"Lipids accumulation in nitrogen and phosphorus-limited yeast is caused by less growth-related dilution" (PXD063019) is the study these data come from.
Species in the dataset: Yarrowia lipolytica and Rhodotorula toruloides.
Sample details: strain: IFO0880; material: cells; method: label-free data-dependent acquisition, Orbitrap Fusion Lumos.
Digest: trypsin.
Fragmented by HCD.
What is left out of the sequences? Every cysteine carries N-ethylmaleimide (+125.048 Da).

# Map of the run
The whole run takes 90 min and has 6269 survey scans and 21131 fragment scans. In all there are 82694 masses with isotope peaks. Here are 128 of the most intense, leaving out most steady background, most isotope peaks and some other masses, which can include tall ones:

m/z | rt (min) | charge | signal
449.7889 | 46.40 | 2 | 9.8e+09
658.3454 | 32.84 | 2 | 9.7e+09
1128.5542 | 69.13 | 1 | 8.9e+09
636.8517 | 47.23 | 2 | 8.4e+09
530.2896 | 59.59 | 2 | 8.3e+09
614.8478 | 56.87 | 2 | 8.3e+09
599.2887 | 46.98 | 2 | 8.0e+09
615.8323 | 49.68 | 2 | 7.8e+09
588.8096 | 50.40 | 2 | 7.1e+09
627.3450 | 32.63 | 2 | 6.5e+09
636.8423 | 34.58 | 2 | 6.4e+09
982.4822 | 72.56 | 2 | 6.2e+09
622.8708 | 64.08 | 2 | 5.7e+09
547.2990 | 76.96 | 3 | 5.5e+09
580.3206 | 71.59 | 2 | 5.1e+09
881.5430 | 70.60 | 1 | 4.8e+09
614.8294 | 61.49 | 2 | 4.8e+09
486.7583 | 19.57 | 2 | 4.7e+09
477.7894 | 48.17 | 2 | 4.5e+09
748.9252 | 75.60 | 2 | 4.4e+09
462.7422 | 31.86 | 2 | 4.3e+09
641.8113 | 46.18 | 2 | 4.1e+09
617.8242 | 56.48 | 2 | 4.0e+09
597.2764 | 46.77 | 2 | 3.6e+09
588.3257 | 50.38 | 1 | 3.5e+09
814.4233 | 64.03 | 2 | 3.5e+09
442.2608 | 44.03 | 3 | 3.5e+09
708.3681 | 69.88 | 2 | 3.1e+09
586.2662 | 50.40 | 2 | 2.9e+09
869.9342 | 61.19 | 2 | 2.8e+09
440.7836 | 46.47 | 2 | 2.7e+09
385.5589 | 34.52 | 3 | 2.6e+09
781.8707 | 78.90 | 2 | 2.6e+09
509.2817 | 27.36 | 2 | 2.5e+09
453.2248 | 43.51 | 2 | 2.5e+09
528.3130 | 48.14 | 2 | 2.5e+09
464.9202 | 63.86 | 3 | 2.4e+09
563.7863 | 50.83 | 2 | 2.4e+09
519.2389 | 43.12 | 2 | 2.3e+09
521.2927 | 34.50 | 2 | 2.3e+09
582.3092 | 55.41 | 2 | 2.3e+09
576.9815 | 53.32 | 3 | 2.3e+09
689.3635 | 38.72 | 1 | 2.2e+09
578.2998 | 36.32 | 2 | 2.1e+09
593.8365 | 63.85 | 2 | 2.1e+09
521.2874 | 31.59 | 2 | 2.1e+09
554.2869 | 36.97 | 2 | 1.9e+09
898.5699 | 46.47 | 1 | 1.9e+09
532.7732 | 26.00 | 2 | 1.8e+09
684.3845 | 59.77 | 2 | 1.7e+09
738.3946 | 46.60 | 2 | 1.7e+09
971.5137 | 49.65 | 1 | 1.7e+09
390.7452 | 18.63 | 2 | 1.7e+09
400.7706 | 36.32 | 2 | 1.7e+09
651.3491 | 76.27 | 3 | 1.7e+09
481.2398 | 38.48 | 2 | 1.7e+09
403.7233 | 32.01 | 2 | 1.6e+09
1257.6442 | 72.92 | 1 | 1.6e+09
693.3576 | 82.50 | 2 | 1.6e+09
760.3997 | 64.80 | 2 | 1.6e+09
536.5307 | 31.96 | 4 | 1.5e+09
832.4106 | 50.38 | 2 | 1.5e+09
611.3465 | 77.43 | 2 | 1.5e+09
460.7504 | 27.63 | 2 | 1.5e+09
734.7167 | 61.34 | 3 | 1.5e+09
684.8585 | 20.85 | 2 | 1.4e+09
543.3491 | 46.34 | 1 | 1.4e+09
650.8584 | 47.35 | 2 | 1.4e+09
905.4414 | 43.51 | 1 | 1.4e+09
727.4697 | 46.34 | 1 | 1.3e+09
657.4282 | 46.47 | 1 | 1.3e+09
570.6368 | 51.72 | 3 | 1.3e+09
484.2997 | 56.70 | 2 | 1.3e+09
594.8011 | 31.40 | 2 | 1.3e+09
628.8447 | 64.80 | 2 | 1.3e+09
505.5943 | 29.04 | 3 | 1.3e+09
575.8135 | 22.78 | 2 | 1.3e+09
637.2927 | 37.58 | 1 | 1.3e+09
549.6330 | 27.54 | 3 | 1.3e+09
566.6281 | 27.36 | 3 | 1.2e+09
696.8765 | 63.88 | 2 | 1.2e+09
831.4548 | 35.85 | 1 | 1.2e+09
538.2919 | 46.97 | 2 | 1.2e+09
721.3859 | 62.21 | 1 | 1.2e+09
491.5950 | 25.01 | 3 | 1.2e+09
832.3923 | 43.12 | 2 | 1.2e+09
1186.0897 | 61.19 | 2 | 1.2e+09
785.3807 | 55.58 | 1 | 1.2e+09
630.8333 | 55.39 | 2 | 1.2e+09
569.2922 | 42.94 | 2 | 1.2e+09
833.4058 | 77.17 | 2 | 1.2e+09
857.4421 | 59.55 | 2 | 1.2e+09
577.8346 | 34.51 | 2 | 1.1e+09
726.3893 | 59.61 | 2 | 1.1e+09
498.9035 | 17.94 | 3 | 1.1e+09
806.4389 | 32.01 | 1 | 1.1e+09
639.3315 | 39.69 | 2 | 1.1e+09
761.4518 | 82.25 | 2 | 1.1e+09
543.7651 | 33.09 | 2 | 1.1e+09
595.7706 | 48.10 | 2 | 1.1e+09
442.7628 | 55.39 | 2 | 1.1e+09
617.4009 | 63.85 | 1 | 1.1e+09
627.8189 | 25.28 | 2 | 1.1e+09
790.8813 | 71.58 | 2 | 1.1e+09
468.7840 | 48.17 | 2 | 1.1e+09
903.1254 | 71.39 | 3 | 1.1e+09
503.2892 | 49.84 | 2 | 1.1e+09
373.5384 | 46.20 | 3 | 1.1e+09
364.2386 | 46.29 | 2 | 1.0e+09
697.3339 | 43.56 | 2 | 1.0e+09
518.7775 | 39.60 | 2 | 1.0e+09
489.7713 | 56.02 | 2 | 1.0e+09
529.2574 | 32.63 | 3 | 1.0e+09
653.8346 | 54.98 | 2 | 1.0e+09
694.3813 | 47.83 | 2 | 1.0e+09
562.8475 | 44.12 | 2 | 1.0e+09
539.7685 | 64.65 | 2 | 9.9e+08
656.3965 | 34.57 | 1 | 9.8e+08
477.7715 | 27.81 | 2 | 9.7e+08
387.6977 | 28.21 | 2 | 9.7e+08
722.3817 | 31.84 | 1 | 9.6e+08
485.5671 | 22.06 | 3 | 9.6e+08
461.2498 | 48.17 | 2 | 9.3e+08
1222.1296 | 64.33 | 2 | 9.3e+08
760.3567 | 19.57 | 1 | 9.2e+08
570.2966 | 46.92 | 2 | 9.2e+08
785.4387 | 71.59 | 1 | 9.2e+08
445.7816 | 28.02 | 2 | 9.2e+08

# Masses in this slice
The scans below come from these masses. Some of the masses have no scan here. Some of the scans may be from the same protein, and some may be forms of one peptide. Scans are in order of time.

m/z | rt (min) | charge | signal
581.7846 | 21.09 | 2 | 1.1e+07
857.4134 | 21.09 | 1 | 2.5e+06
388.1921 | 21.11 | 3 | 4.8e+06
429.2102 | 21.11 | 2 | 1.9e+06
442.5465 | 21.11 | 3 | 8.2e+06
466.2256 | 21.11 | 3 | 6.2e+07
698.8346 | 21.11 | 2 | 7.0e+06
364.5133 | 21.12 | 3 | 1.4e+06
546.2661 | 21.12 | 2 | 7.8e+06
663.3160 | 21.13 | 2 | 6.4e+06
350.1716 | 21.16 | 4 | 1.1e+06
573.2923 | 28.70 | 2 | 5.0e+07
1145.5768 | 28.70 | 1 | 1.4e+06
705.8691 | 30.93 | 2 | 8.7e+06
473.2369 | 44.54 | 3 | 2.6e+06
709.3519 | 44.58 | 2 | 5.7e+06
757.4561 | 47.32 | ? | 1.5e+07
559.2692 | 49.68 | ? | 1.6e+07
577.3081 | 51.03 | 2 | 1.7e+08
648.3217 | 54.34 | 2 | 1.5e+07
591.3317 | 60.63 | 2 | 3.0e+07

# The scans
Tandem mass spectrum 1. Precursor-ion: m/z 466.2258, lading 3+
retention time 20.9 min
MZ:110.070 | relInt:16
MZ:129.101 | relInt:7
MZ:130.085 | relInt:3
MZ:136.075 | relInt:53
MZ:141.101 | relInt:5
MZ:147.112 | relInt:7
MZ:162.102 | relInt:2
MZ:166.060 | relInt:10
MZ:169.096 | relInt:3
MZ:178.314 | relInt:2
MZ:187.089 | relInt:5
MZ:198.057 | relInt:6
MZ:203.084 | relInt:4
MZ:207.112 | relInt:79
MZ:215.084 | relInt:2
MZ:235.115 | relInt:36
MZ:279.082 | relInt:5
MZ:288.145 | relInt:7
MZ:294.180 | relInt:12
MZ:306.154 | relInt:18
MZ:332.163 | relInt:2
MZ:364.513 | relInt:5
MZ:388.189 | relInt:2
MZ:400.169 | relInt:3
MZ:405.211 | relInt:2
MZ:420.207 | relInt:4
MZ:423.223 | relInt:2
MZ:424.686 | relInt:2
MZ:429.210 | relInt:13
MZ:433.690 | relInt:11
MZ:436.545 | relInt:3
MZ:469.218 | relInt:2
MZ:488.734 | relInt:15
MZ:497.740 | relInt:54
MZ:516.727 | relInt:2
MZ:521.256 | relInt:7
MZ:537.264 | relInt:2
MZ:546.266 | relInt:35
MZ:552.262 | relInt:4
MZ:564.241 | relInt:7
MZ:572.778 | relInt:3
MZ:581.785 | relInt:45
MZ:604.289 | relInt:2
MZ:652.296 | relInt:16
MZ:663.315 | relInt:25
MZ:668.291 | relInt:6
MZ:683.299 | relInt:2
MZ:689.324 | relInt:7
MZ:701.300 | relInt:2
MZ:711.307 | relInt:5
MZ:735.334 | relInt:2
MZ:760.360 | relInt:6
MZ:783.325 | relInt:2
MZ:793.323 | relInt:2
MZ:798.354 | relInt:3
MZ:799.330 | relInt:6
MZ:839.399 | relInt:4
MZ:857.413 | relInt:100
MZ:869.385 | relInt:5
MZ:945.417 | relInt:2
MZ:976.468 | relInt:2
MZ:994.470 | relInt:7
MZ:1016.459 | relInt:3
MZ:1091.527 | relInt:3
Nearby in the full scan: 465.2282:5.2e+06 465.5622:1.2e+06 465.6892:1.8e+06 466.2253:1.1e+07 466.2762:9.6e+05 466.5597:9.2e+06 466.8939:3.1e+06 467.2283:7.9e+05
Possible identities:
1. AYAPHPAHEEFK 99%
Source protein: BY PROTMAP: gi|472585843|gb|EMS23385.1| stress responsive alpha beta barrel domain protein [Rhodosporidium toruloides NP11] gi|647395763|emb|CDR37443.1| RHTO0S02e14950g1_1 [Rhodosporidium toruloides] (FGENESH: predicted gene_5.48, A0A0K3CDH5)
Fragment ions:
147.11,y1
294.18,y2
423.22,y3
552.26,y4
689.32,y5
760.36,y6
857.41,y7
429.21,y7^2
994.47,y8
497.74,y8^2
1091.53,y9
546.27,y9^2
364.51,y9^3
581.79,y10^2
388.19,y10^3
663.32,y11^2
129.10,y1-H2O
130.09,y1-NH3
405.21,y3-H2O
839.40,y7-H2O
420.21,y7-H2O^2
976.47,y8-H2O
488.73,y8-H2O^2
537.26,y9-H2O^2
572.78,y10-H2O^2
207.11,a2
141.10,AP-CO internal
169.10,AP internal
306.15,APH internal
469.22,YAPH internal
564.24,PAHEE internal
711.31,PAHEEF internal
110.07,immonium H
136.08,immonium Y

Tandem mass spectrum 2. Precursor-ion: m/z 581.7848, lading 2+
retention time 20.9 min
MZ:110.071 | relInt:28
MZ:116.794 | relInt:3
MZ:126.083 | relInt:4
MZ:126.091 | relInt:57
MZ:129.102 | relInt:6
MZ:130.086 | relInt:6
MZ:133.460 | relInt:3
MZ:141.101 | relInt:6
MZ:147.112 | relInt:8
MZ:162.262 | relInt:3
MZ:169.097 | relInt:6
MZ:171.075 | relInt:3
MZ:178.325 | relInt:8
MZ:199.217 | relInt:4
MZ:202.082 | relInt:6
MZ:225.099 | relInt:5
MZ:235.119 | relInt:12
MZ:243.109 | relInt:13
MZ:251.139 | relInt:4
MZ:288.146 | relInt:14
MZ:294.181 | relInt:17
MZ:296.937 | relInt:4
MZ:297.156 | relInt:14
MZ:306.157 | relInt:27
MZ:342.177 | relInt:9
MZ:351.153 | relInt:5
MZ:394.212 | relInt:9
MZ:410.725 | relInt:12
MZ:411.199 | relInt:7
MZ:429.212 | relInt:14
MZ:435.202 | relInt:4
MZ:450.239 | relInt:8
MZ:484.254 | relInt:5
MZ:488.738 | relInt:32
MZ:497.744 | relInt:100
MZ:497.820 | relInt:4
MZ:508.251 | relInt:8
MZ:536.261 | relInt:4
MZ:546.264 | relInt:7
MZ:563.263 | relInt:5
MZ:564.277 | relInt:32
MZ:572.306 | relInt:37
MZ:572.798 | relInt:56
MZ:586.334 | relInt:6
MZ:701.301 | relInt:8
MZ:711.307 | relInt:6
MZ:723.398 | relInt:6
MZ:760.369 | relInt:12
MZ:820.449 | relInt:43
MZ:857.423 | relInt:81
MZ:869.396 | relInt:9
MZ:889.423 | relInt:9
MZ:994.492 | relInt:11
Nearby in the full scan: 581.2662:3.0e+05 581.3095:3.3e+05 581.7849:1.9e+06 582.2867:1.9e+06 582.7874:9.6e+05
Compared with scan 1, this peptide measures about 234.10 Da lighter. The two peak together, so the shorter may have broken off the longer in the ion source. The peaks in common include scan 1's y1, y2, y6, y7, y7^2, y8, y8^2 and y9^2.
Possible identities:
1. APHPAHEEFK 99%
Source protein: BY PROTMAP: gi|472585843|gb|EMS23385.1| stress responsive alpha beta barrel domain protein [Rhodosporidium toruloides NP11] gi|647395763|emb|CDR37443.1| RHTO0S02e14950g1_1 [Rhodosporidium toruloides] (FGENESH: predicted gene_5.48, A0A0K3CDH5)
Fragment ions:
147.11,y1
294.18,y2
760.37,y6
857.42,y7
429.21,y7^2
994.49,y8
497.74,y8^2
546.26,y9^2
169.10,b2
306.16,b3
869.40,b8
435.20,b8^2
129.10,y1-H2O
130.09,y1-NH3
488.74,y8-H2O^2
288.15,b3-H2O
297.16,b6-H2O^2
141.10,a2
235.12,PH internal
110.07,immonium H

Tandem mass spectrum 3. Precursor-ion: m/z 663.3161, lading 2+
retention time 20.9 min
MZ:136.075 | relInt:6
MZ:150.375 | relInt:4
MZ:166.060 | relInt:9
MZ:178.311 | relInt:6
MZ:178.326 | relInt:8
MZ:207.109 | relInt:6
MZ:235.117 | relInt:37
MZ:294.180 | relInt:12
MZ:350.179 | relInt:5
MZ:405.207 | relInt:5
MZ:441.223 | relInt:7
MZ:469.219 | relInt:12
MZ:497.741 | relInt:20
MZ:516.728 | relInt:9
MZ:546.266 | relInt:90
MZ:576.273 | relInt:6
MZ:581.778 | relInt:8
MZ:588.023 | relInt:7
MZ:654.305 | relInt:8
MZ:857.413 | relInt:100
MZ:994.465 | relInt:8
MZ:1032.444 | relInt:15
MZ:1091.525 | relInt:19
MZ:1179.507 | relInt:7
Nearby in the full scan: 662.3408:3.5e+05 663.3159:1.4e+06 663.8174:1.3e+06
Against scan 1, this peptide measures about 71.04 Da lighter. The two peak together, so the shorter may have broken off the longer in the ion source. Shared peaks include scan 1's y2, y7, y8, y8^2, y9, y9^2 and y10^2.
Possible identities:
1. YAPHPAHEEFK 99%
Source protein: BY PROTMAP: gi|472585843|gb|EMS23385.1| stress responsive alpha beta barrel domain protein [Rhodosporidium toruloides NP11] gi|647395763|emb|CDR37443.1| RHTO0S02e14950g1_1 [Rhodosporidium toruloides] (FGENESH: predicted gene_5.48, A0A0K3CDH5)
Fragment ions:
294.18,y2
857.41,y7
994.47,y8
497.74,y8^2
1091.53,y9
546.27,y9^2
581.78,y10^2
469.22,b4
1032.44,b9
516.73,b9^2
1179.51,b10
405.21,y3-H2O
207.11,a2
441.22,a4
654.31,p-H2O^2
235.12,PH internal
136.08,immonium Y

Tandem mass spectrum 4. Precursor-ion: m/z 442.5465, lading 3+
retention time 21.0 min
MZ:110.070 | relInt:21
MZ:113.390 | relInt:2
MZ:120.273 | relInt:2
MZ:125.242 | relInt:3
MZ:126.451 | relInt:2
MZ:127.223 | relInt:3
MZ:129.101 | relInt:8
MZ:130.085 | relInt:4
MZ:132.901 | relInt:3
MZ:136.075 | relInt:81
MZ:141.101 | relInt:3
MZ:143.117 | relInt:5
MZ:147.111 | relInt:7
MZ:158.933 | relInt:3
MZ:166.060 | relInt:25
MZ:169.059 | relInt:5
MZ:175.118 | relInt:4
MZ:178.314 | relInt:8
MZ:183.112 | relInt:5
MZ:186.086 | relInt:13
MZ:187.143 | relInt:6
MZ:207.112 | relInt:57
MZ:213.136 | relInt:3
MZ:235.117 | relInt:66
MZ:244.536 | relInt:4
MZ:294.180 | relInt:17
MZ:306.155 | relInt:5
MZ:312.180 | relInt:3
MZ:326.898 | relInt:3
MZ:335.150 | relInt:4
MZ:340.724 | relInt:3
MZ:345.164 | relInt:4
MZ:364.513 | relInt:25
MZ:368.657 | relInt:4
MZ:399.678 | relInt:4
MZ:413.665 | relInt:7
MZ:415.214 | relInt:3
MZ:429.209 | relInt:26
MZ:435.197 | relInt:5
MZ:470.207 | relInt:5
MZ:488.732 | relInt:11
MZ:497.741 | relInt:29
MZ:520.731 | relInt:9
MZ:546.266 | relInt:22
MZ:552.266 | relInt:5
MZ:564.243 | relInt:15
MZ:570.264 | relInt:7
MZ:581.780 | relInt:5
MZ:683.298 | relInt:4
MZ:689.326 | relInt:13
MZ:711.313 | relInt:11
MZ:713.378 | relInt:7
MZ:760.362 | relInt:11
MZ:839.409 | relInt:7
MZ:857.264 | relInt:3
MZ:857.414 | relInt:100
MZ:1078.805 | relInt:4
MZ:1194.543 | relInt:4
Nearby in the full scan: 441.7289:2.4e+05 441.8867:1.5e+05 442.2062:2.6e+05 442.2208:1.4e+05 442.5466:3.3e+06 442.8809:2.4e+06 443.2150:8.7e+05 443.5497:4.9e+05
The same neutral mass as scan 3, in a different charge state and at about the same time. The peaks in common include scan 3's y2, y7, y8^2, y9^2 and y10^2.
Possible identities:
1. YAPHPAHEEFK 99%
Source protein: BY PROTMAP: gi|472585843|gb|EMS23385.1| stress responsive alpha beta barrel domain protein [Rhodosporidium toruloides NP11] gi|647395763|emb|CDR37443.1| RHTO0S02e14950g1_1 [Rhodosporidium toruloides] (FGENESH: predicted gene_5.48, A0A0K3CDH5)
Fragment ions:
147.11,y1
294.18,y2
552.27,y4
689.33,y5
345.16,y5^2
760.36,y6
857.41,y7
429.21,y7^2
497.74,y8^2
546.27,y9^2
364.51,y9^3
581.78,y10^2
235.12,b4^2
129.10,y1-H2O
130.09,y1-NH3
839.41,y7-H2O
488.73,y8-H2O^2
207.11,a2
306.16,APH internal
435.20,PAHE internal
564.24,PAHEE internal
711.31,PAHEEF internal
110.07,immonium H
136.08,immonium Y

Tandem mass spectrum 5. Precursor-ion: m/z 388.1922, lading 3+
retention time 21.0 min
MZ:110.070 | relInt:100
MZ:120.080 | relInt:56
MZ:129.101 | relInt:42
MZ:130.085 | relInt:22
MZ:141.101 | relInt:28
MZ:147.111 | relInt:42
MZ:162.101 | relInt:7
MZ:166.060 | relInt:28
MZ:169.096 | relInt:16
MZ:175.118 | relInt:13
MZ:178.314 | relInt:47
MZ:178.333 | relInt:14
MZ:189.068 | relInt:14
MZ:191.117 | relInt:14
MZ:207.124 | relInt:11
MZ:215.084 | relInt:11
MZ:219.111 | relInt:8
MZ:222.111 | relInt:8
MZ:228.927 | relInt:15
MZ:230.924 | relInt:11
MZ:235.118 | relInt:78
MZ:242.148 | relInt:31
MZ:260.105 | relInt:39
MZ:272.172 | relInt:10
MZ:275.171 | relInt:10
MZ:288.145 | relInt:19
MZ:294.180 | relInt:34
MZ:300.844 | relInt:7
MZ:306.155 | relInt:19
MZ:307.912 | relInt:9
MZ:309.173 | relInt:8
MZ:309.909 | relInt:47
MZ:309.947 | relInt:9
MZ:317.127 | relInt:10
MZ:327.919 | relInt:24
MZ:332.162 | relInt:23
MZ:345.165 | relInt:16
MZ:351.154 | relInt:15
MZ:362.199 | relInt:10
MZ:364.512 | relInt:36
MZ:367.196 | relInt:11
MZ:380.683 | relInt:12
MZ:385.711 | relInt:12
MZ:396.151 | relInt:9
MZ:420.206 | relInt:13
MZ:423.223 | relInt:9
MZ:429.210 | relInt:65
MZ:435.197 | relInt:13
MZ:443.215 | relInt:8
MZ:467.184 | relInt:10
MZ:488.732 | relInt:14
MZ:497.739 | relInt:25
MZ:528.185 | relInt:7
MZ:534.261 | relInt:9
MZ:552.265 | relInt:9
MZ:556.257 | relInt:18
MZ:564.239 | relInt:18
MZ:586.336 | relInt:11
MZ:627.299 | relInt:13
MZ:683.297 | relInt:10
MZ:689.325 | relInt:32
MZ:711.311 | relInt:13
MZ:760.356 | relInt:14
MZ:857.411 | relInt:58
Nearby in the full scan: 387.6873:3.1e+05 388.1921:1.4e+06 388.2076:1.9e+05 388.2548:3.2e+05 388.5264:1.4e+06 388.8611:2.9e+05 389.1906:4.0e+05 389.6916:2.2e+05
Same neutral mass as scan 2, in a different charge state and at about the same time. Recurring here: that scan's b3, b8^2, y1, y2, y6, y7, y7^2 and y8^2.
Possible identities:
1. APHPAHEEFK 99%
Source protein: BY PROTMAP: gi|472585843|gb|EMS23385.1| stress responsive alpha beta barrel domain protein [Rhodosporidium toruloides NP11] gi|647395763|emb|CDR37443.1| RHTO0S02e14950g1_1 [Rhodosporidium toruloides] (FGENESH: predicted gene_5.48, A0A0K3CDH5)
Fragment ions:
147.11,y1
294.18,y2
423.22,y3
552.27,y4
689.33,y5
345.17,y5^2
760.36,y6
380.68,y6^2
857.41,y7
429.21,y7^2
497.74,y8^2
332.16,y8^3
364.51,y9^3
169.10,b2
306.16,b3
435.20,b8^2
129.10,y1-H2O
130.09,y1-NH3
420.21,y7-H2O^2
488.73,y8-H2O^2
288.15,b3-H2O
141.10,a2
207.12,PH-CO internal
235.12,PH internal
396.15,HEE internal
443.22,HPAH internal
467.18,AHEE internal
564.24,PAHEE internal
711.31,PAHEEF internal
110.07,immonium H
120.08,immonium F

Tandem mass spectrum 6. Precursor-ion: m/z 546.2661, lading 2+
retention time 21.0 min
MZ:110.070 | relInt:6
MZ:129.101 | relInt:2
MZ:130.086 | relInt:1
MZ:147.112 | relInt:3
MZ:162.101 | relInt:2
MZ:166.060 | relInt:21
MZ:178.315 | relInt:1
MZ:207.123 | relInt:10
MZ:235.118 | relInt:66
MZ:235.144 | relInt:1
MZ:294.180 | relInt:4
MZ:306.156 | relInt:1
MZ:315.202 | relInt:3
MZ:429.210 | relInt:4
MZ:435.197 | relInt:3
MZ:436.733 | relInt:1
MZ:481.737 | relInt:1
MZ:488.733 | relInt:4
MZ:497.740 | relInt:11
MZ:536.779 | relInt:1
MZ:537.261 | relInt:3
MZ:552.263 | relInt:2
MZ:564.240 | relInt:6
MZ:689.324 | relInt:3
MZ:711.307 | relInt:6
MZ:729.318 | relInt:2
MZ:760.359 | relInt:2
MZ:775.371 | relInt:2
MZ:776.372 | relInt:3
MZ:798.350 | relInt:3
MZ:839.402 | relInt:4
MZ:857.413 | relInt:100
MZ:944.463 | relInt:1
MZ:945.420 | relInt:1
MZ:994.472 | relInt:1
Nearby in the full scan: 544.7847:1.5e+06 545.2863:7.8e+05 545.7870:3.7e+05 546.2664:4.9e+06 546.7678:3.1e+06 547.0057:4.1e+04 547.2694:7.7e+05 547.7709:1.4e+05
Relative to scan 5, this peptide measures about 71.04 Da lighter. The two peak together, so the shorter may have broken off the longer in the ion source. Shared peaks include that scan's y1, y2, y4, y5, y6, y7, y7^2 and y8^2. Moved by the same mass: that scan's b3 to 235.12 (b2 here).
Possible identities:
1. PHPAHEEFK 99%
Source protein: BY PROTMAP: gi|472585843|gb|EMS23385.1| stress responsive alpha beta barrel domain protein [Rhodosporidium toruloides NP11] gi|647395763|emb|CDR37443.1| RHTO0S02e14950g1_1 [Rhodosporidium toruloides] (FGENESH: predicted gene_5.48, A0A0K3CDH5)
Fragment ions:
147.11,y1
294.18,y2
552.26,y4
689.32,y5
760.36,y6
857.41,y7
429.21,y7^2
994.47,y8
497.74,y8^2
235.12,b2
798.35,b7
945.42,b8
129.10,y1-H2O
130.09,y1-NH3
839.40,y7-H2O
488.73,y8-H2O^2
207.12,a2
537.26,p-H2O^2
306.16,HPA internal
435.20,PAHE internal
564.24,PAHEE internal
711.31,PAHEEF internal
110.07,immonium H

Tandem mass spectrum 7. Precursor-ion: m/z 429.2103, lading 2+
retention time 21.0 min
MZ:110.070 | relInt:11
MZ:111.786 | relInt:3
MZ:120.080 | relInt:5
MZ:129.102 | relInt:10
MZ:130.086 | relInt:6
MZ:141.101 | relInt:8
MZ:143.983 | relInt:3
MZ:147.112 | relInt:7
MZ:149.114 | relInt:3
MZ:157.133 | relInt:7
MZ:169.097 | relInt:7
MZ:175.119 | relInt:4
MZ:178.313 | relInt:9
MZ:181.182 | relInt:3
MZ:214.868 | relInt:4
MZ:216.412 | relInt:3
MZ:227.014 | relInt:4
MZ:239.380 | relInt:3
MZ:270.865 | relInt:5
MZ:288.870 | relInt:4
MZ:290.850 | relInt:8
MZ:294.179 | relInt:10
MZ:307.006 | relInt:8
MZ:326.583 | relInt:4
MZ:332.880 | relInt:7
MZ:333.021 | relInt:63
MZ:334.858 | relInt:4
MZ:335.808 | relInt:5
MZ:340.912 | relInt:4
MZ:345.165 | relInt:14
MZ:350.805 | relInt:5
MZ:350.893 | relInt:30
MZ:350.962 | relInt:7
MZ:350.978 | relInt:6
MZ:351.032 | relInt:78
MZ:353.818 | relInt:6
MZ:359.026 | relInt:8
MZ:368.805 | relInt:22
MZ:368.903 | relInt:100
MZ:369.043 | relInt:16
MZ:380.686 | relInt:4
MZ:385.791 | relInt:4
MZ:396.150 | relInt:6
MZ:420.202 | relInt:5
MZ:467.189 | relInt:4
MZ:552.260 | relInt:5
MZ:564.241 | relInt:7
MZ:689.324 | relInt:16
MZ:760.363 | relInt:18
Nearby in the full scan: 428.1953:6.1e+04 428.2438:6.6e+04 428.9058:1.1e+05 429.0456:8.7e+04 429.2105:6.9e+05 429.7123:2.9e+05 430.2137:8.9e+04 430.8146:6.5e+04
Compared with scan 6, this peptide measures about 234.11 Da lighter. The two peak together, so the shorter may have broken off the longer in the ion source. Recurring here: that scan's y1, y2, y4, y5 and y6. Shifted by that mass, divided by the ion's charge: that scan's b7 to 564.24 (b5 here), y8^2 to 380.69 (y6^2 here).
Possible identities:
1. PAHEEFK 95%
Source protein: BY PROTMAP: gi|472585843|gb|EMS23385.1| stress responsive alpha beta barrel domain protein [Rhodosporidium toruloides NP11] gi|647395763|emb|CDR37443.1| RHTO0S02e14950g1_1 [Rhodosporidium toruloides] (FGENESH: predicted gene_5.48, A0A0K3CDH5)
Fragment ions:
147.11,y1
294.18,y2
552.26,y4
689.32,y5
345.17,y5^2
760.36,y6
380.69,y6^2
169.10,b2
564.24,b5
129.10,y1-H2O
130.09,y1-NH3
141.10,a2
420.20,p-H2O^2
396.15,HEE internal
467.19,AHEE internal
110.07,immonium H
120.08,immonium F

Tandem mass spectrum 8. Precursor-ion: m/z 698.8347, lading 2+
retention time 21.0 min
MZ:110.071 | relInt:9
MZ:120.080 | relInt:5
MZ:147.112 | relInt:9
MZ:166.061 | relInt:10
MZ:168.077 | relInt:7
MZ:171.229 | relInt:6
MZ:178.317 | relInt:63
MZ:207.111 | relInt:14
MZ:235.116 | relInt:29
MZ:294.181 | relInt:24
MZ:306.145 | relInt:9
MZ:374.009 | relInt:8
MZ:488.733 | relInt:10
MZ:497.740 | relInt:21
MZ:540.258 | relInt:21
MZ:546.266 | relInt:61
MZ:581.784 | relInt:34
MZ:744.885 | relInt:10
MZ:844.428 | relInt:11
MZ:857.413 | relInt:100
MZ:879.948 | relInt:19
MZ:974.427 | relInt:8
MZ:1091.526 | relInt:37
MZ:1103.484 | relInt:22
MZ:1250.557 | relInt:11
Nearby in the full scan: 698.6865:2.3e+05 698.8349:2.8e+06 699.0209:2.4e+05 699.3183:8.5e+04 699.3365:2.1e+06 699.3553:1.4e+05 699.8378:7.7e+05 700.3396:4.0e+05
Same neutral mass as scan 1, in a different charge state and at about the same time. Shared peaks include scan 1's y1, y2, y7, y8^2, y9, y9^2 and y10^2.
Possible identities:
1. AYAPHPAHEEFK 99%
Source protein: BY PROTMAP: gi|472585843|gb|EMS23385.1| stress responsive alpha beta barrel domain protein [Rhodosporidium toruloides NP11] gi|647395763|emb|CDR37443.1| RHTO0S02e14950g1_1 [Rhodosporidium toruloides] (FGENESH: predicted gene_5.48, A0A0K3CDH5)
Fragment ions:
147.11,y1
294.18,y2
857.41,y7
497.74,y8^2
1091.53,y9
546.27,y9^2
581.78,y10^2
306.15,b3
540.26,b5
1103.48,b10
1250.56,b11
488.73,y8-H2O^2
207.11,a2
110.07,immonium H
120.08,immonium F

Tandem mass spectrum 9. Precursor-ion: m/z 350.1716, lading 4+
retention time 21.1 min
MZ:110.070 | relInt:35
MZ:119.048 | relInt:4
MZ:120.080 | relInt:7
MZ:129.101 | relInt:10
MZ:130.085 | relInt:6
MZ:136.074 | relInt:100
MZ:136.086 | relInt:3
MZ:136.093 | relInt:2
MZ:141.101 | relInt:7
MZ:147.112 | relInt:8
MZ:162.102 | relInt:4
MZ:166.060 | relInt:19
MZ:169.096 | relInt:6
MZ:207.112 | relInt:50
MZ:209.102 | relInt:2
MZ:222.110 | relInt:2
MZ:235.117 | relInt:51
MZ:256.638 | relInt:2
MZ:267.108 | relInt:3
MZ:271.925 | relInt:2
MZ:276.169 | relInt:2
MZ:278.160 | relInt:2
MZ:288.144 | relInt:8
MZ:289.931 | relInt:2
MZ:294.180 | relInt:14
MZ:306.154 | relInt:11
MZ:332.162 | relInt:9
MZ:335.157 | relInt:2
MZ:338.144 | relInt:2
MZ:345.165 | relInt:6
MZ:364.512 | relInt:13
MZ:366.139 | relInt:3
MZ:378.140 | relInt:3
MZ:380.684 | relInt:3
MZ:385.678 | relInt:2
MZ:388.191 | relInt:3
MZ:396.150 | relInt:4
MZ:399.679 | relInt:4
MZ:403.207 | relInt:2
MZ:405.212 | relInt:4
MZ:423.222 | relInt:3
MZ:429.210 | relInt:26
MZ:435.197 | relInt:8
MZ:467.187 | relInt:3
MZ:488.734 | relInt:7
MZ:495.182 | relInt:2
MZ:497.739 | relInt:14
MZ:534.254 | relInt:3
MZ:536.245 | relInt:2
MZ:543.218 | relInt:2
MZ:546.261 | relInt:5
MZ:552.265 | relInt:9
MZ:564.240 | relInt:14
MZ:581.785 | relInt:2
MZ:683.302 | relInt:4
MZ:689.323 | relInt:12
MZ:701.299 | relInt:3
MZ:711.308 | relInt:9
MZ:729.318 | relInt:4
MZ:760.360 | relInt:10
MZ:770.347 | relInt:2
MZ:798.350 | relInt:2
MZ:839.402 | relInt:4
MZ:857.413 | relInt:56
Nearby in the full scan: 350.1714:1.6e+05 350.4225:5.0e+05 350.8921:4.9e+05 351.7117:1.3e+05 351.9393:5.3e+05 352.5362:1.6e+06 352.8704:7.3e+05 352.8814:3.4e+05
Possible identities:
1. AYAPHPAHEEFK via the M+1 peak 99%
Source protein: BY PROTMAP: gi|472585843|gb|EMS23385.1| stress responsive alpha beta barrel domain protein [Rhodosporidium toruloides NP11] gi|647395763|emb|CDR37443.1| RHTO0S02e14950g1_1 [Rhodosporidium toruloides] (FGENESH: predicted gene_5.48, A0A0K3CDH5)
Fragment ions:
147.11,y1
294.18,y2
423.22,y3
552.27,y4
689.32,y5
345.17,y5^2
760.36,y6
380.68,y6^2
857.41,y7
429.21,y7^2
497.74,y8^2
332.16,y8^3
546.26,y9^2
364.51,y9^3
581.79,y10^2
388.19,y10^3
129.10,y1-H2O
130.09,y1-NH3
276.17,y2-H2O
405.21,y3-H2O
534.25,y4-H2O
839.40,y7-H2O
488.73,y8-H2O^2
207.11,a2
141.10,AP-CO internal
169.10,AP internal
209.10,AH internal
235.12,PH internal
267.11,HE internal
306.15,APH internal
338.14,AHE internal
378.14,HEE-H2O internal
396.15,HEE internal
403.21,APHP internal
435.20,PAHE internal
467.19,AHEE internal
543.22,HEEF internal
564.24,PAHEE internal
711.31,PAHEEF internal
110.07,immonium H
120.08,immonium F
136.07,immonium Y

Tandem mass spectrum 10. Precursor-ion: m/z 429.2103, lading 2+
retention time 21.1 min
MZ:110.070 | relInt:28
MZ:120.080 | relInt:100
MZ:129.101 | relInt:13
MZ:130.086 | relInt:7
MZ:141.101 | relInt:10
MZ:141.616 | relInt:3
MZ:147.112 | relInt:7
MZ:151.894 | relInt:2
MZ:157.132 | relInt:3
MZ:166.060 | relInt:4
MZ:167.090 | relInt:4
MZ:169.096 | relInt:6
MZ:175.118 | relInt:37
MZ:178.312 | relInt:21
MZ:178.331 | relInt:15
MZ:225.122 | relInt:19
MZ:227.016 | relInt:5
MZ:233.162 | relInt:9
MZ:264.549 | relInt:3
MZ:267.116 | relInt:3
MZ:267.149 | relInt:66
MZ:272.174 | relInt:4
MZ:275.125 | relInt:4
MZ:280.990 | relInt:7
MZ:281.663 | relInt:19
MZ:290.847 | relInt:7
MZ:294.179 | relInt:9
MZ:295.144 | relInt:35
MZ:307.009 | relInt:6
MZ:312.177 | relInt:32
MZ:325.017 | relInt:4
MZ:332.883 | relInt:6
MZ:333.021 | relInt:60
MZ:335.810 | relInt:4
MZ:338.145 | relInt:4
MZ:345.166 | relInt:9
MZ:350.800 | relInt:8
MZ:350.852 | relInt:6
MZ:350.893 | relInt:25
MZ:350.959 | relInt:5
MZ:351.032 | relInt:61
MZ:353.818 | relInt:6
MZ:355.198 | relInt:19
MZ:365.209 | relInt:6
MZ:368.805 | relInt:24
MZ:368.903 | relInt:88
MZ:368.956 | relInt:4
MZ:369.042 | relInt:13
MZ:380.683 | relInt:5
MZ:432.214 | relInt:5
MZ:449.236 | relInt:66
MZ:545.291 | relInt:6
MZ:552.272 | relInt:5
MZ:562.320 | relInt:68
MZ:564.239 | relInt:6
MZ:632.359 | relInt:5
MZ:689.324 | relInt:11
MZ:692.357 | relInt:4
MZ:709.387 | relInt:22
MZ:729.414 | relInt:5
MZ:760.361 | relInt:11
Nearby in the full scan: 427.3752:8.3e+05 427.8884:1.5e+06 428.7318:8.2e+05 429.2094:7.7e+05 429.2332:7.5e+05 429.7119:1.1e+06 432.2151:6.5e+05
Possible identities:
1. PAHEEFK 45%
Source protein: BY PROTMAP: gi|472585843|gb|EMS23385.1| stress responsive alpha beta barrel domain protein [Rhodosporidium toruloides NP11] gi|647395763|emb|CDR37443.1| RHTO0S02e14950g1_1 [Rhodosporidium toruloides] (FGENESH: predicted gene_5.48, A0A0K3CDH5), if the peptide is right
Fragment ions:
147.11,y1
294.18,y2
689.32,y5
345.17,y5^2
760.36,y6
380.68,y6^2
169.10,b2
564.24,b5
129.10,y1-H2O
130.09,y1-NH3
141.10,a2
338.15,AHE internal
110.07,immonium H
120.08,immonium F

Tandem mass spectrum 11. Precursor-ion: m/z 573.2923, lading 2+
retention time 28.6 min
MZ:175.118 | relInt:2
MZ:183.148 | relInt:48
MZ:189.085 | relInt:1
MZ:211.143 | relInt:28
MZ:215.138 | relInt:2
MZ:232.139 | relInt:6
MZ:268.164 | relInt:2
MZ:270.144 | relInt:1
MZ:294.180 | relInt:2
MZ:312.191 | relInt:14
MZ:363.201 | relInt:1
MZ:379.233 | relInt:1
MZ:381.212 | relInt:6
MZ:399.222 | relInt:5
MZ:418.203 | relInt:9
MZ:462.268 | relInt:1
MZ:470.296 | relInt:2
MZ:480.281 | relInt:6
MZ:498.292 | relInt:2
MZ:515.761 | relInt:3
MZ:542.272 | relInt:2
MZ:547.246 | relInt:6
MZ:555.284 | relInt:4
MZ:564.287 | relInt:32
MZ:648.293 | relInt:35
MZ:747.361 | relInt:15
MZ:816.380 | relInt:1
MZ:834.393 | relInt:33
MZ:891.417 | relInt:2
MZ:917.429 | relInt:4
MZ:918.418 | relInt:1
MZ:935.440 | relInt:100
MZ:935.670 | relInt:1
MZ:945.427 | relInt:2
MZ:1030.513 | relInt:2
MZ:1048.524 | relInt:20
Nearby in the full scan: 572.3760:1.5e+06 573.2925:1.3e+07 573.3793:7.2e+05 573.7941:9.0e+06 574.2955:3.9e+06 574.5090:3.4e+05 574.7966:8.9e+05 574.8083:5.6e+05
Possible identities:
1. PLTSVTEGEGR 99%
Source protein: Uncharacterized protein (FGENESH: predicted gene_7.135, A0A0K3CDT8)
Fragment ions:
175.12,y1
232.14,y2
418.20,y4
547.25,y5
648.29,y6
747.36,y7
834.39,y8
935.44,y9
1048.52,y10
211.14,b2
312.19,b3
399.22,b4
498.29,b5
816.38,y8-H2O
917.43,y9-H2O
918.42,y9-NH3
1030.51,y10-H2O
515.76,y10-H2O^2
294.18,b3-H2O
381.21,b4-H2O
480.28,b5-H2O
183.15,a2
470.30,a5
564.29,p-H2O^2
189.09,TS internal
215.14,LT internal

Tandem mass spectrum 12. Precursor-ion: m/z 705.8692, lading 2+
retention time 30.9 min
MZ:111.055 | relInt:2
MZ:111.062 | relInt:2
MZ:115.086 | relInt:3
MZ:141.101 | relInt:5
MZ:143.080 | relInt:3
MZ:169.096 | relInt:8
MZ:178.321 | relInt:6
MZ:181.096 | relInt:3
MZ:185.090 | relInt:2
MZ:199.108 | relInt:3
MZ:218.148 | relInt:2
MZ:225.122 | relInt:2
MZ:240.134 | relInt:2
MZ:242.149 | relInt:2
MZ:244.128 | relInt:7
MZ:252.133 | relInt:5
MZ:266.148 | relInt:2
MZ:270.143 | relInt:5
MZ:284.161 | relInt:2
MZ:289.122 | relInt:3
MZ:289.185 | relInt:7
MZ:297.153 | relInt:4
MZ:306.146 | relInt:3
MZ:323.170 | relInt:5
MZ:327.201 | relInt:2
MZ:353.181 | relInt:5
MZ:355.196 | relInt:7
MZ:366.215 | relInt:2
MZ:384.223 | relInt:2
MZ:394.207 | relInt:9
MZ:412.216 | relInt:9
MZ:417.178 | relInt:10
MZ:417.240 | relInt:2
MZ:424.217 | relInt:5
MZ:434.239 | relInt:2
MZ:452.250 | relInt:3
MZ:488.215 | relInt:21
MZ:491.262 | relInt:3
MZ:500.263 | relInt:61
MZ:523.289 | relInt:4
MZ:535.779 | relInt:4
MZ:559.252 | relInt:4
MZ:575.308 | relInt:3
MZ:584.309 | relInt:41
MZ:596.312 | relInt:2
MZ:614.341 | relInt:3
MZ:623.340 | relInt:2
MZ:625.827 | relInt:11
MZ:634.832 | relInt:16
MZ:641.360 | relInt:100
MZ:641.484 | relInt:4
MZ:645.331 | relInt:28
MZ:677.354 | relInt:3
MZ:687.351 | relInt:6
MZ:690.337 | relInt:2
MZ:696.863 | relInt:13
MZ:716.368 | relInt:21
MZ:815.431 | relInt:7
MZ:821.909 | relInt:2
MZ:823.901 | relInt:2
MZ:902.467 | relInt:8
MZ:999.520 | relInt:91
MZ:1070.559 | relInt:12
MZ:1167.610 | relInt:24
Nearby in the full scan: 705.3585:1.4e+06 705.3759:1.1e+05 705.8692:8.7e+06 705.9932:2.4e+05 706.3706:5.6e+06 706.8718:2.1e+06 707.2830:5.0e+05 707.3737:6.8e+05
Possible identities:
1. AATPAPSVAPSAAGSR 99%
Source protein: Uncharacterized protein (FGENESH: predicted gene_7.135, A0A0K3CDT8)
Fragment ions:
645.33,y7
716.37,y8
815.43,y9
902.47,y10
999.52,y11
500.26,y11^2
1070.56,y12
535.78,y12^2
1167.61,y13
584.31,y13^2
634.83,y14^2
143.08,b2
244.13,b3
412.22,b5
575.31,y13-H2O^2
625.83,y14-H2O^2
323.17,b4-H2O
394.21,b5-H2O
491.26,b6-H2O
677.35,b8-H2O
115.09,a2
384.22,a5
696.86,p-H2O^2
141.10,PA-CO internal
169.10,PA internal
181.10,TP-H2O internal
185.09,PS internal
199.11,TP internal
252.13,ATP-H2O internal
266.15,PAP internal
270.14,ATP internal
284.16,PSV internal
353.18,PAPS internal
355.20,APSV internal
452.25,PAPSV internal
523.29,PAPSVA internal

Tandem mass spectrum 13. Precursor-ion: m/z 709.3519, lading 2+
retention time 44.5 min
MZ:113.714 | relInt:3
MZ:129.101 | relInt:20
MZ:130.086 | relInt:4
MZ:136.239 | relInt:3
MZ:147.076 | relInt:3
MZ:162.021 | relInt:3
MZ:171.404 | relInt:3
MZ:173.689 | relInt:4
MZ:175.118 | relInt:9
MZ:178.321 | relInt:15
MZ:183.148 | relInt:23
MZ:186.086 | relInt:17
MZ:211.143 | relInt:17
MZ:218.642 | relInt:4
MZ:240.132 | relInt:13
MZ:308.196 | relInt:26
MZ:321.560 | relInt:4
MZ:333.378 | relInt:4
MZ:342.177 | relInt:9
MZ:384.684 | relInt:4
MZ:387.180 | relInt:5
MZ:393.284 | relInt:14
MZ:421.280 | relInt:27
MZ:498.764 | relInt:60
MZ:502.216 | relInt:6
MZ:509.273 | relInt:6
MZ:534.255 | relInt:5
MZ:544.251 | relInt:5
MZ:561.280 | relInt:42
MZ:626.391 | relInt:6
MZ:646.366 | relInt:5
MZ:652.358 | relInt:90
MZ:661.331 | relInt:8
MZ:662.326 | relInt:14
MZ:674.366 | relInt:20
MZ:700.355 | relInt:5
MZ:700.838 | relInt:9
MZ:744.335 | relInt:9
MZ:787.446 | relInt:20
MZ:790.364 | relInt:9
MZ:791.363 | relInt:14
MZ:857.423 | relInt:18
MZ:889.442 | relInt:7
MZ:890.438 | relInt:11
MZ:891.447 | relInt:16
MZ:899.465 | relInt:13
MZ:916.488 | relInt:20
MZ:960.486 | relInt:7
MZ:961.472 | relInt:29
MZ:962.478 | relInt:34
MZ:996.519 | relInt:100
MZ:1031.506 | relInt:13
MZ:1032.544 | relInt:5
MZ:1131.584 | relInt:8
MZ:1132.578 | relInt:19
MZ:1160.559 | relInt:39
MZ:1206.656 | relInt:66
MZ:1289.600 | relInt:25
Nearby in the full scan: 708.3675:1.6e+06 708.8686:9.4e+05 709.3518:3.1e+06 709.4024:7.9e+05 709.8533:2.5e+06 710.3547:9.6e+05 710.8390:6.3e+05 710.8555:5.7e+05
Possible identities:
1. KEEDEILPASMR 99%
Source protein: Uncharacterized protein (FGENESH: predicted gene_13.23, A0A0K3CNS3)
Fragment ions:
175.12,y1
561.28,y5
674.37,y6
787.45,y7
916.49,y8
1031.51,y9
1160.56,y10
1289.60,y11
502.22,b4
744.34,b6
857.42,b7
544.25,y5-NH3
899.47,y8-NH3
240.13,b2-H2O
700.84,p-NH3^2

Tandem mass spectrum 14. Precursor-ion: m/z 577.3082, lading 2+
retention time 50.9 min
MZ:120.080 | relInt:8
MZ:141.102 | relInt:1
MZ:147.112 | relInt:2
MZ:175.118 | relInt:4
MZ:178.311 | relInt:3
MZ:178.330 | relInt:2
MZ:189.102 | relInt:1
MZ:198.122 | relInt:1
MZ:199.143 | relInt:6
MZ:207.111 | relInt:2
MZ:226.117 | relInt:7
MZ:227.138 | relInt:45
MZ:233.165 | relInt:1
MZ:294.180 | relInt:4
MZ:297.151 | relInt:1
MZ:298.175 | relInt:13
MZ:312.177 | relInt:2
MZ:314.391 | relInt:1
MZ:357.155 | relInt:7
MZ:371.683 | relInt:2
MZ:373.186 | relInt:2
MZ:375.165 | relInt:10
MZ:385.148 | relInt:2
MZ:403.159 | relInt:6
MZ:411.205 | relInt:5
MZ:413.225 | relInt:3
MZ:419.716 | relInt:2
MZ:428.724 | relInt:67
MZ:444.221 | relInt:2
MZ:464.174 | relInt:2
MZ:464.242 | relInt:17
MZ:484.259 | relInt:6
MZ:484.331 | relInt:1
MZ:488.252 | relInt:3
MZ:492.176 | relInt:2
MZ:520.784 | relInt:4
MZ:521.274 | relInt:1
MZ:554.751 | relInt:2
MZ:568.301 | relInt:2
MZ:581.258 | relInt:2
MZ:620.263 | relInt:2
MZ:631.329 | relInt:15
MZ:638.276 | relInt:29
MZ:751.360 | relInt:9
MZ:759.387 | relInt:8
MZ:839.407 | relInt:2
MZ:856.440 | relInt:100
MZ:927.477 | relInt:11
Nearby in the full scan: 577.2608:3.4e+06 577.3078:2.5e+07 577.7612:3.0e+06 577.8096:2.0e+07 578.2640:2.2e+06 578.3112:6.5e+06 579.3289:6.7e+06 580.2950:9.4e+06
Possible identities:
1. (ac)-ALAPQFATHR 99%
Source protein: Thioredoxin-like fold domain-containing protein (FGENESH: predicted gene_2.544, A0A0K3C742)
Fragment ions:
175.12,y1
312.18,y2
413.23,y3
484.26,y4
631.33,y5
759.39,y6
856.44,y7
428.72,y7^2
927.48,y8
464.24,y8^2
520.78,y9^2
227.14,b2
298.18,b3
371.68,y6-NH3^2
839.41,y7-NH3
419.72,y7-H2O^2
199.14,a2
568.30,p-H2O^2
198.12,PQ-CO internal
226.12,PQ internal
373.19,PQF internal
444.22,APQF internal
120.08,immonium F

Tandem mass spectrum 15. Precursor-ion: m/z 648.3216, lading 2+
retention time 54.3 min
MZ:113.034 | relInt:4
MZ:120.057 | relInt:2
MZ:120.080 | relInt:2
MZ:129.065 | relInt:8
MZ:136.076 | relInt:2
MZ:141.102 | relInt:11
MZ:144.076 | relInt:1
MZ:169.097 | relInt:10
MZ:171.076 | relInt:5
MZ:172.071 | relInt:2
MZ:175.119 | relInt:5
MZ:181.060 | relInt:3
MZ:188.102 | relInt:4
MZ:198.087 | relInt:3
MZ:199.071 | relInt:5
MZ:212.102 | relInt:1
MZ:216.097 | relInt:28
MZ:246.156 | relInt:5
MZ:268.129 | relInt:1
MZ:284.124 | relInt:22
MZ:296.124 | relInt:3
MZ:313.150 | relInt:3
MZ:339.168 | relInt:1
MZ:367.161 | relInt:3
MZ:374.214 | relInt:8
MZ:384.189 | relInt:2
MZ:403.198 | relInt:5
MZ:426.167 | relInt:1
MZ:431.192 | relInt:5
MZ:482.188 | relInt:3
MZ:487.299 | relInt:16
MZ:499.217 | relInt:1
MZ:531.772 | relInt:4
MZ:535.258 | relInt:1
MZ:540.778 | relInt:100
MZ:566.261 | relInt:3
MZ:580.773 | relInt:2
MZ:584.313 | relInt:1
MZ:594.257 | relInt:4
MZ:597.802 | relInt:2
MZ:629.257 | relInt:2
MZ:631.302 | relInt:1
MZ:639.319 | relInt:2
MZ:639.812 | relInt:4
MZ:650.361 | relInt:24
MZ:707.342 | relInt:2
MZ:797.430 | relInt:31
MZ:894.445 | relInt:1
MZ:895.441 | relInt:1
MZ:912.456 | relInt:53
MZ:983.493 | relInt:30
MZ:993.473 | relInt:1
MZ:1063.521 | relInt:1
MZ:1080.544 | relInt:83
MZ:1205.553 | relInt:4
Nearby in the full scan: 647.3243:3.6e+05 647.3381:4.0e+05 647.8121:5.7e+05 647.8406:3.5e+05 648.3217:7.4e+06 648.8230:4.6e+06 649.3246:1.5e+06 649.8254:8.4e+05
Possible identities:
1. TNPADFYLQAR 99%
Source protein: Uncharacterized protein (FGENESH: predicted gene_7.135, A0A0K3CDT8)
Fragment ions:
175.12,y1
246.16,y2
374.21,y3
487.30,y4
650.36,y5
797.43,y6
912.46,y7
983.49,y8
1080.54,y9
540.78,y9^2
597.80,y10^2
216.10,b2
313.15,b3
384.19,b4
499.22,b5
894.45,y7-H2O
1063.52,y9-NH3
531.77,y9-H2O^2
198.09,b2-H2O
199.07,b2-NH3
296.12,b3-NH3
367.16,b4-NH3
482.19,b5-NH3
629.26,b6-NH3
188.10,a2
639.32,p-H2O^2
639.81,p-NH3^2
141.10,PA-CO internal
169.10,PA internal
212.10,NP internal
284.12,PAD internal
426.17,DFY internal
431.19,PADF internal
594.26,PADFY internal
707.34,PADFYL internal
120.08,immonium F
136.08,immonium Y
895.44,y7-H2O 13C

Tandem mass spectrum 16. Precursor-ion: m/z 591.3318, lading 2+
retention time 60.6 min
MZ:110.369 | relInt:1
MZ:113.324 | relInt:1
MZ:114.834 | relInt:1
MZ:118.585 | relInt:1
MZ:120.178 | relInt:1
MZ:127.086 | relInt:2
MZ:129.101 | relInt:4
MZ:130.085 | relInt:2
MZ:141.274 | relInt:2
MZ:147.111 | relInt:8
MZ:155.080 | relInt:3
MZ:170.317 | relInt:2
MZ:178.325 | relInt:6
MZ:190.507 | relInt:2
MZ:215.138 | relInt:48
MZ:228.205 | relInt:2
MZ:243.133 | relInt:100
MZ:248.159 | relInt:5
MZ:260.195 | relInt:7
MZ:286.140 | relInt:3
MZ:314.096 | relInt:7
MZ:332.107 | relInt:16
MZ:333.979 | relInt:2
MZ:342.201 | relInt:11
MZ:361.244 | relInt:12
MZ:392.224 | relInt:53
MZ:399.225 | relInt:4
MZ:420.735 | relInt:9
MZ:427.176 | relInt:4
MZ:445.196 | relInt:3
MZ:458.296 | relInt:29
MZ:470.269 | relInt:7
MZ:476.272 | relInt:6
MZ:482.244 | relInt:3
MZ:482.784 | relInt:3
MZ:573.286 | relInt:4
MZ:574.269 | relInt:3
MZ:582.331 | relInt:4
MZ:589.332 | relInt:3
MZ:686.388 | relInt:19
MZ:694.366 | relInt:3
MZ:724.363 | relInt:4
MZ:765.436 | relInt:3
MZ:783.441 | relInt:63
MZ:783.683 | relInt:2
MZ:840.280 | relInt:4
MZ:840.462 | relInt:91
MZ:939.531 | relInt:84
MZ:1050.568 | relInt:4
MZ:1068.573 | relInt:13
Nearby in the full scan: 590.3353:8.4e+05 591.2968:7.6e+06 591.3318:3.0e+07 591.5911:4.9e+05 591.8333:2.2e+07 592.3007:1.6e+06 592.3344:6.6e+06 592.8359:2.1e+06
Possible identities:
1. IEVGPPMPLTK 99%
Source protein: BY PROTMAP: gi|472585843|gb|EMS23385.1| stress responsive alpha beta barrel domain protein [Rhodosporidium toruloides NP11] gi|647395763|emb|CDR37443.1| RHTO0S02e14950g1_1 [Rhodosporidium toruloides] (FGENESH: predicted gene_5.48, A0A0K3CDH5)
Fragment ions:
147.11,y1
248.16,y2
361.24,y3
458.30,y4
589.33,y5
686.39,y6
783.44,y7
392.22,y7^2
840.46,y8
420.74,y8^2
939.53,y9
470.27,y9^2
1068.57,y10
243.13,b2
342.20,b3
399.23,b4
724.36,b7
129.10,y1-H2O
130.09,y1-NH3
765.44,y7-H2O
1050.57,y10-H2O
215.14,a2
582.33,p-H2O^2
127.09,GP-CO internal
155.08,GP internal
286.14,EVG internal

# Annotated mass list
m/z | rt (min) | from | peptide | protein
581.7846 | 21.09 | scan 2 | APHPAHEEFK | BY PROTMAP: gi|472585843|gb|EMS23385.1| stress responsive alpha beta barrel domain protein [Rhodosporidium toruloides NP11] gi|647395763|emb|CDR37443.1| RHTO0S02e14950g1_1 [Rhodosporidium toruloides] (A0A0K3CDH5)
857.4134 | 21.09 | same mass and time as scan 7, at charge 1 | PAHEEFK | BY PROTMAP: gi|472585843|gb|EMS23385.1| stress responsive alpha beta barrel domain protein [Rhodosporidium toruloides NP11] gi|647395763|emb|CDR37443.1| RHTO0S02e14950g1_1 [Rhodosporidium toruloides] (A0A0K3CDH5)
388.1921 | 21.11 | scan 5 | APHPAHEEFK | BY PROTMAP: gi|472585843|gb|EMS23385.1| stress responsive alpha beta barrel domain protein [Rhodosporidium toruloides NP11] gi|647395763|emb|CDR37443.1| RHTO0S02e14950g1_1 [Rhodosporidium toruloides] (A0A0K3CDH5)
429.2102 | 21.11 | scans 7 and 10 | PAHEEFK | BY PROTMAP: gi|472585843|gb|EMS23385.1| stress responsive alpha beta barrel domain protein [Rhodosporidium toruloides NP11] gi|647395763|emb|CDR37443.1| RHTO0S02e14950g1_1 [Rhodosporidium toruloides] (A0A0K3CDH5)
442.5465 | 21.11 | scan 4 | YAPHPAHEEFK | BY PROTMAP: gi|472585843|gb|EMS23385.1| stress responsive alpha beta barrel domain protein [Rhodosporidium toruloides NP11] gi|647395763|emb|CDR37443.1| RHTO0S02e14950g1_1 [Rhodosporidium toruloides] (A0A0K3CDH5)
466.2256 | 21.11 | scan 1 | AYAPHPAHEEFK | BY PROTMAP: gi|472585843|gb|EMS23385.1| stress responsive alpha beta barrel domain protein [Rhodosporidium toruloides NP11] gi|647395763|emb|CDR37443.1| RHTO0S02e14950g1_1 [Rhodosporidium toruloides] (A0A0K3CDH5)
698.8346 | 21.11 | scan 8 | AYAPHPAHEEFK | BY PROTMAP: gi|472585843|gb|EMS23385.1| stress responsive alpha beta barrel domain protein [Rhodosporidium toruloides NP11] gi|647395763|emb|CDR37443.1| RHTO0S02e14950g1_1 [Rhodosporidium toruloides] (A0A0K3CDH5)
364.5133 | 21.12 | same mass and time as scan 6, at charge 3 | PHPAHEEFK | BY PROTMAP: gi|472585843|gb|EMS23385.1| stress responsive alpha beta barrel domain protein [Rhodosporidium toruloides NP11] gi|647395763|emb|CDR37443.1| RHTO0S02e14950g1_1 [Rhodosporidium toruloides] (A0A0K3CDH5)
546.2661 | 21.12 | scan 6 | PHPAHEEFK | BY PROTMAP: gi|472585843|gb|EMS23385.1| stress responsive alpha beta barrel domain protein [Rhodosporidium toruloides NP11] gi|647395763|emb|CDR37443.1| RHTO0S02e14950g1_1 [Rhodosporidium toruloides] (A0A0K3CDH5)
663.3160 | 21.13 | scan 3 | YAPHPAHEEFK | BY PROTMAP: gi|472585843|gb|EMS23385.1| stress responsive alpha beta barrel domain protein [Rhodosporidium toruloides NP11] gi|647395763|emb|CDR37443.1| RHTO0S02e14950g1_1 [Rhodosporidium toruloides] (A0A0K3CDH5)
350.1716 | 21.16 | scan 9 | AYAPHPAHEEFK via the M+1 peak | BY PROTMAP: gi|472585843|gb|EMS23385.1| stress responsive alpha beta barrel domain protein [Rhodosporidium toruloides NP11] gi|647395763|emb|CDR37443.1| RHTO0S02e14950g1_1 [Rhodosporidium toruloides] (A0A0K3CDH5)
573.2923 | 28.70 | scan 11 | PLTSVTEGEGR | Uncharacterized protein (A0A0K3CDT8)
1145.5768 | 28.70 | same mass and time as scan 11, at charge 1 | PLTSVTEGEGR | Uncharacterized protein (A0A0K3CDT8)
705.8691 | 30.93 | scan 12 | AATPAPSVAPSAAGSR | Uncharacterized protein (A0A0K3CDT8)
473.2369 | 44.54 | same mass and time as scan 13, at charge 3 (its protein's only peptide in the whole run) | KEEDEILPASMR | Uncharacterized protein (A0A0K3CNS3) (rests on one peptide)
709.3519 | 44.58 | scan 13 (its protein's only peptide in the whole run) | KEEDEILPASMR | Uncharacterized protein (A0A0K3CNS3) (rests on one peptide)
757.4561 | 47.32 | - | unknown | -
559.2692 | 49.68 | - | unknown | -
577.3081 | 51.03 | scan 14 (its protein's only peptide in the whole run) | (ac)-ALAPQFATHR | Thioredoxin-like fold domain-containing protein (A0A0K3C742) (rests on one peptide)
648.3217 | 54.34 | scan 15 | TNPADFYLQAR | Uncharacterized protein (A0A0K3CDT8)
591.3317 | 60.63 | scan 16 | IEVGPPMPLTK | BY PROTMAP: gi|472585843|gb|EMS23385.1| stress responsive alpha beta barrel domain protein [Rhodosporidium toruloides NP11] gi|647395763|emb|CDR37443.1| RHTO0S02e14950g1_1 [Rhodosporidium toruloides] (A0A0K3CDH5)

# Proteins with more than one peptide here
- Scans 1, 2, 3, 4, 5, 6, 7, 8, 9 and 16: 6 peptides of BY PROTMAP: gi|472585843|gb|EMS23385.1| stress responsive alpha beta barrel domain protein [Rhodosporidium toruloides NP11] gi|647395763|emb|CDR37443.1| RHTO0S02e14950g1_1 [Rhodosporidium toruloides] (FGENESH: predicted gene_5.48, A0A0K3CDH5). These scans cover residues 40-50 and 72-83 of its 100 residues. Scan 10 may belong here too.
- Scans 11, 12 and 15: 3 peptides of Uncharacterized protein (FGENESH: predicted gene_7.135, A0A0K3CDT8). These scans cover residues 91-101, 159-174 and 346-356 of its 393 residues.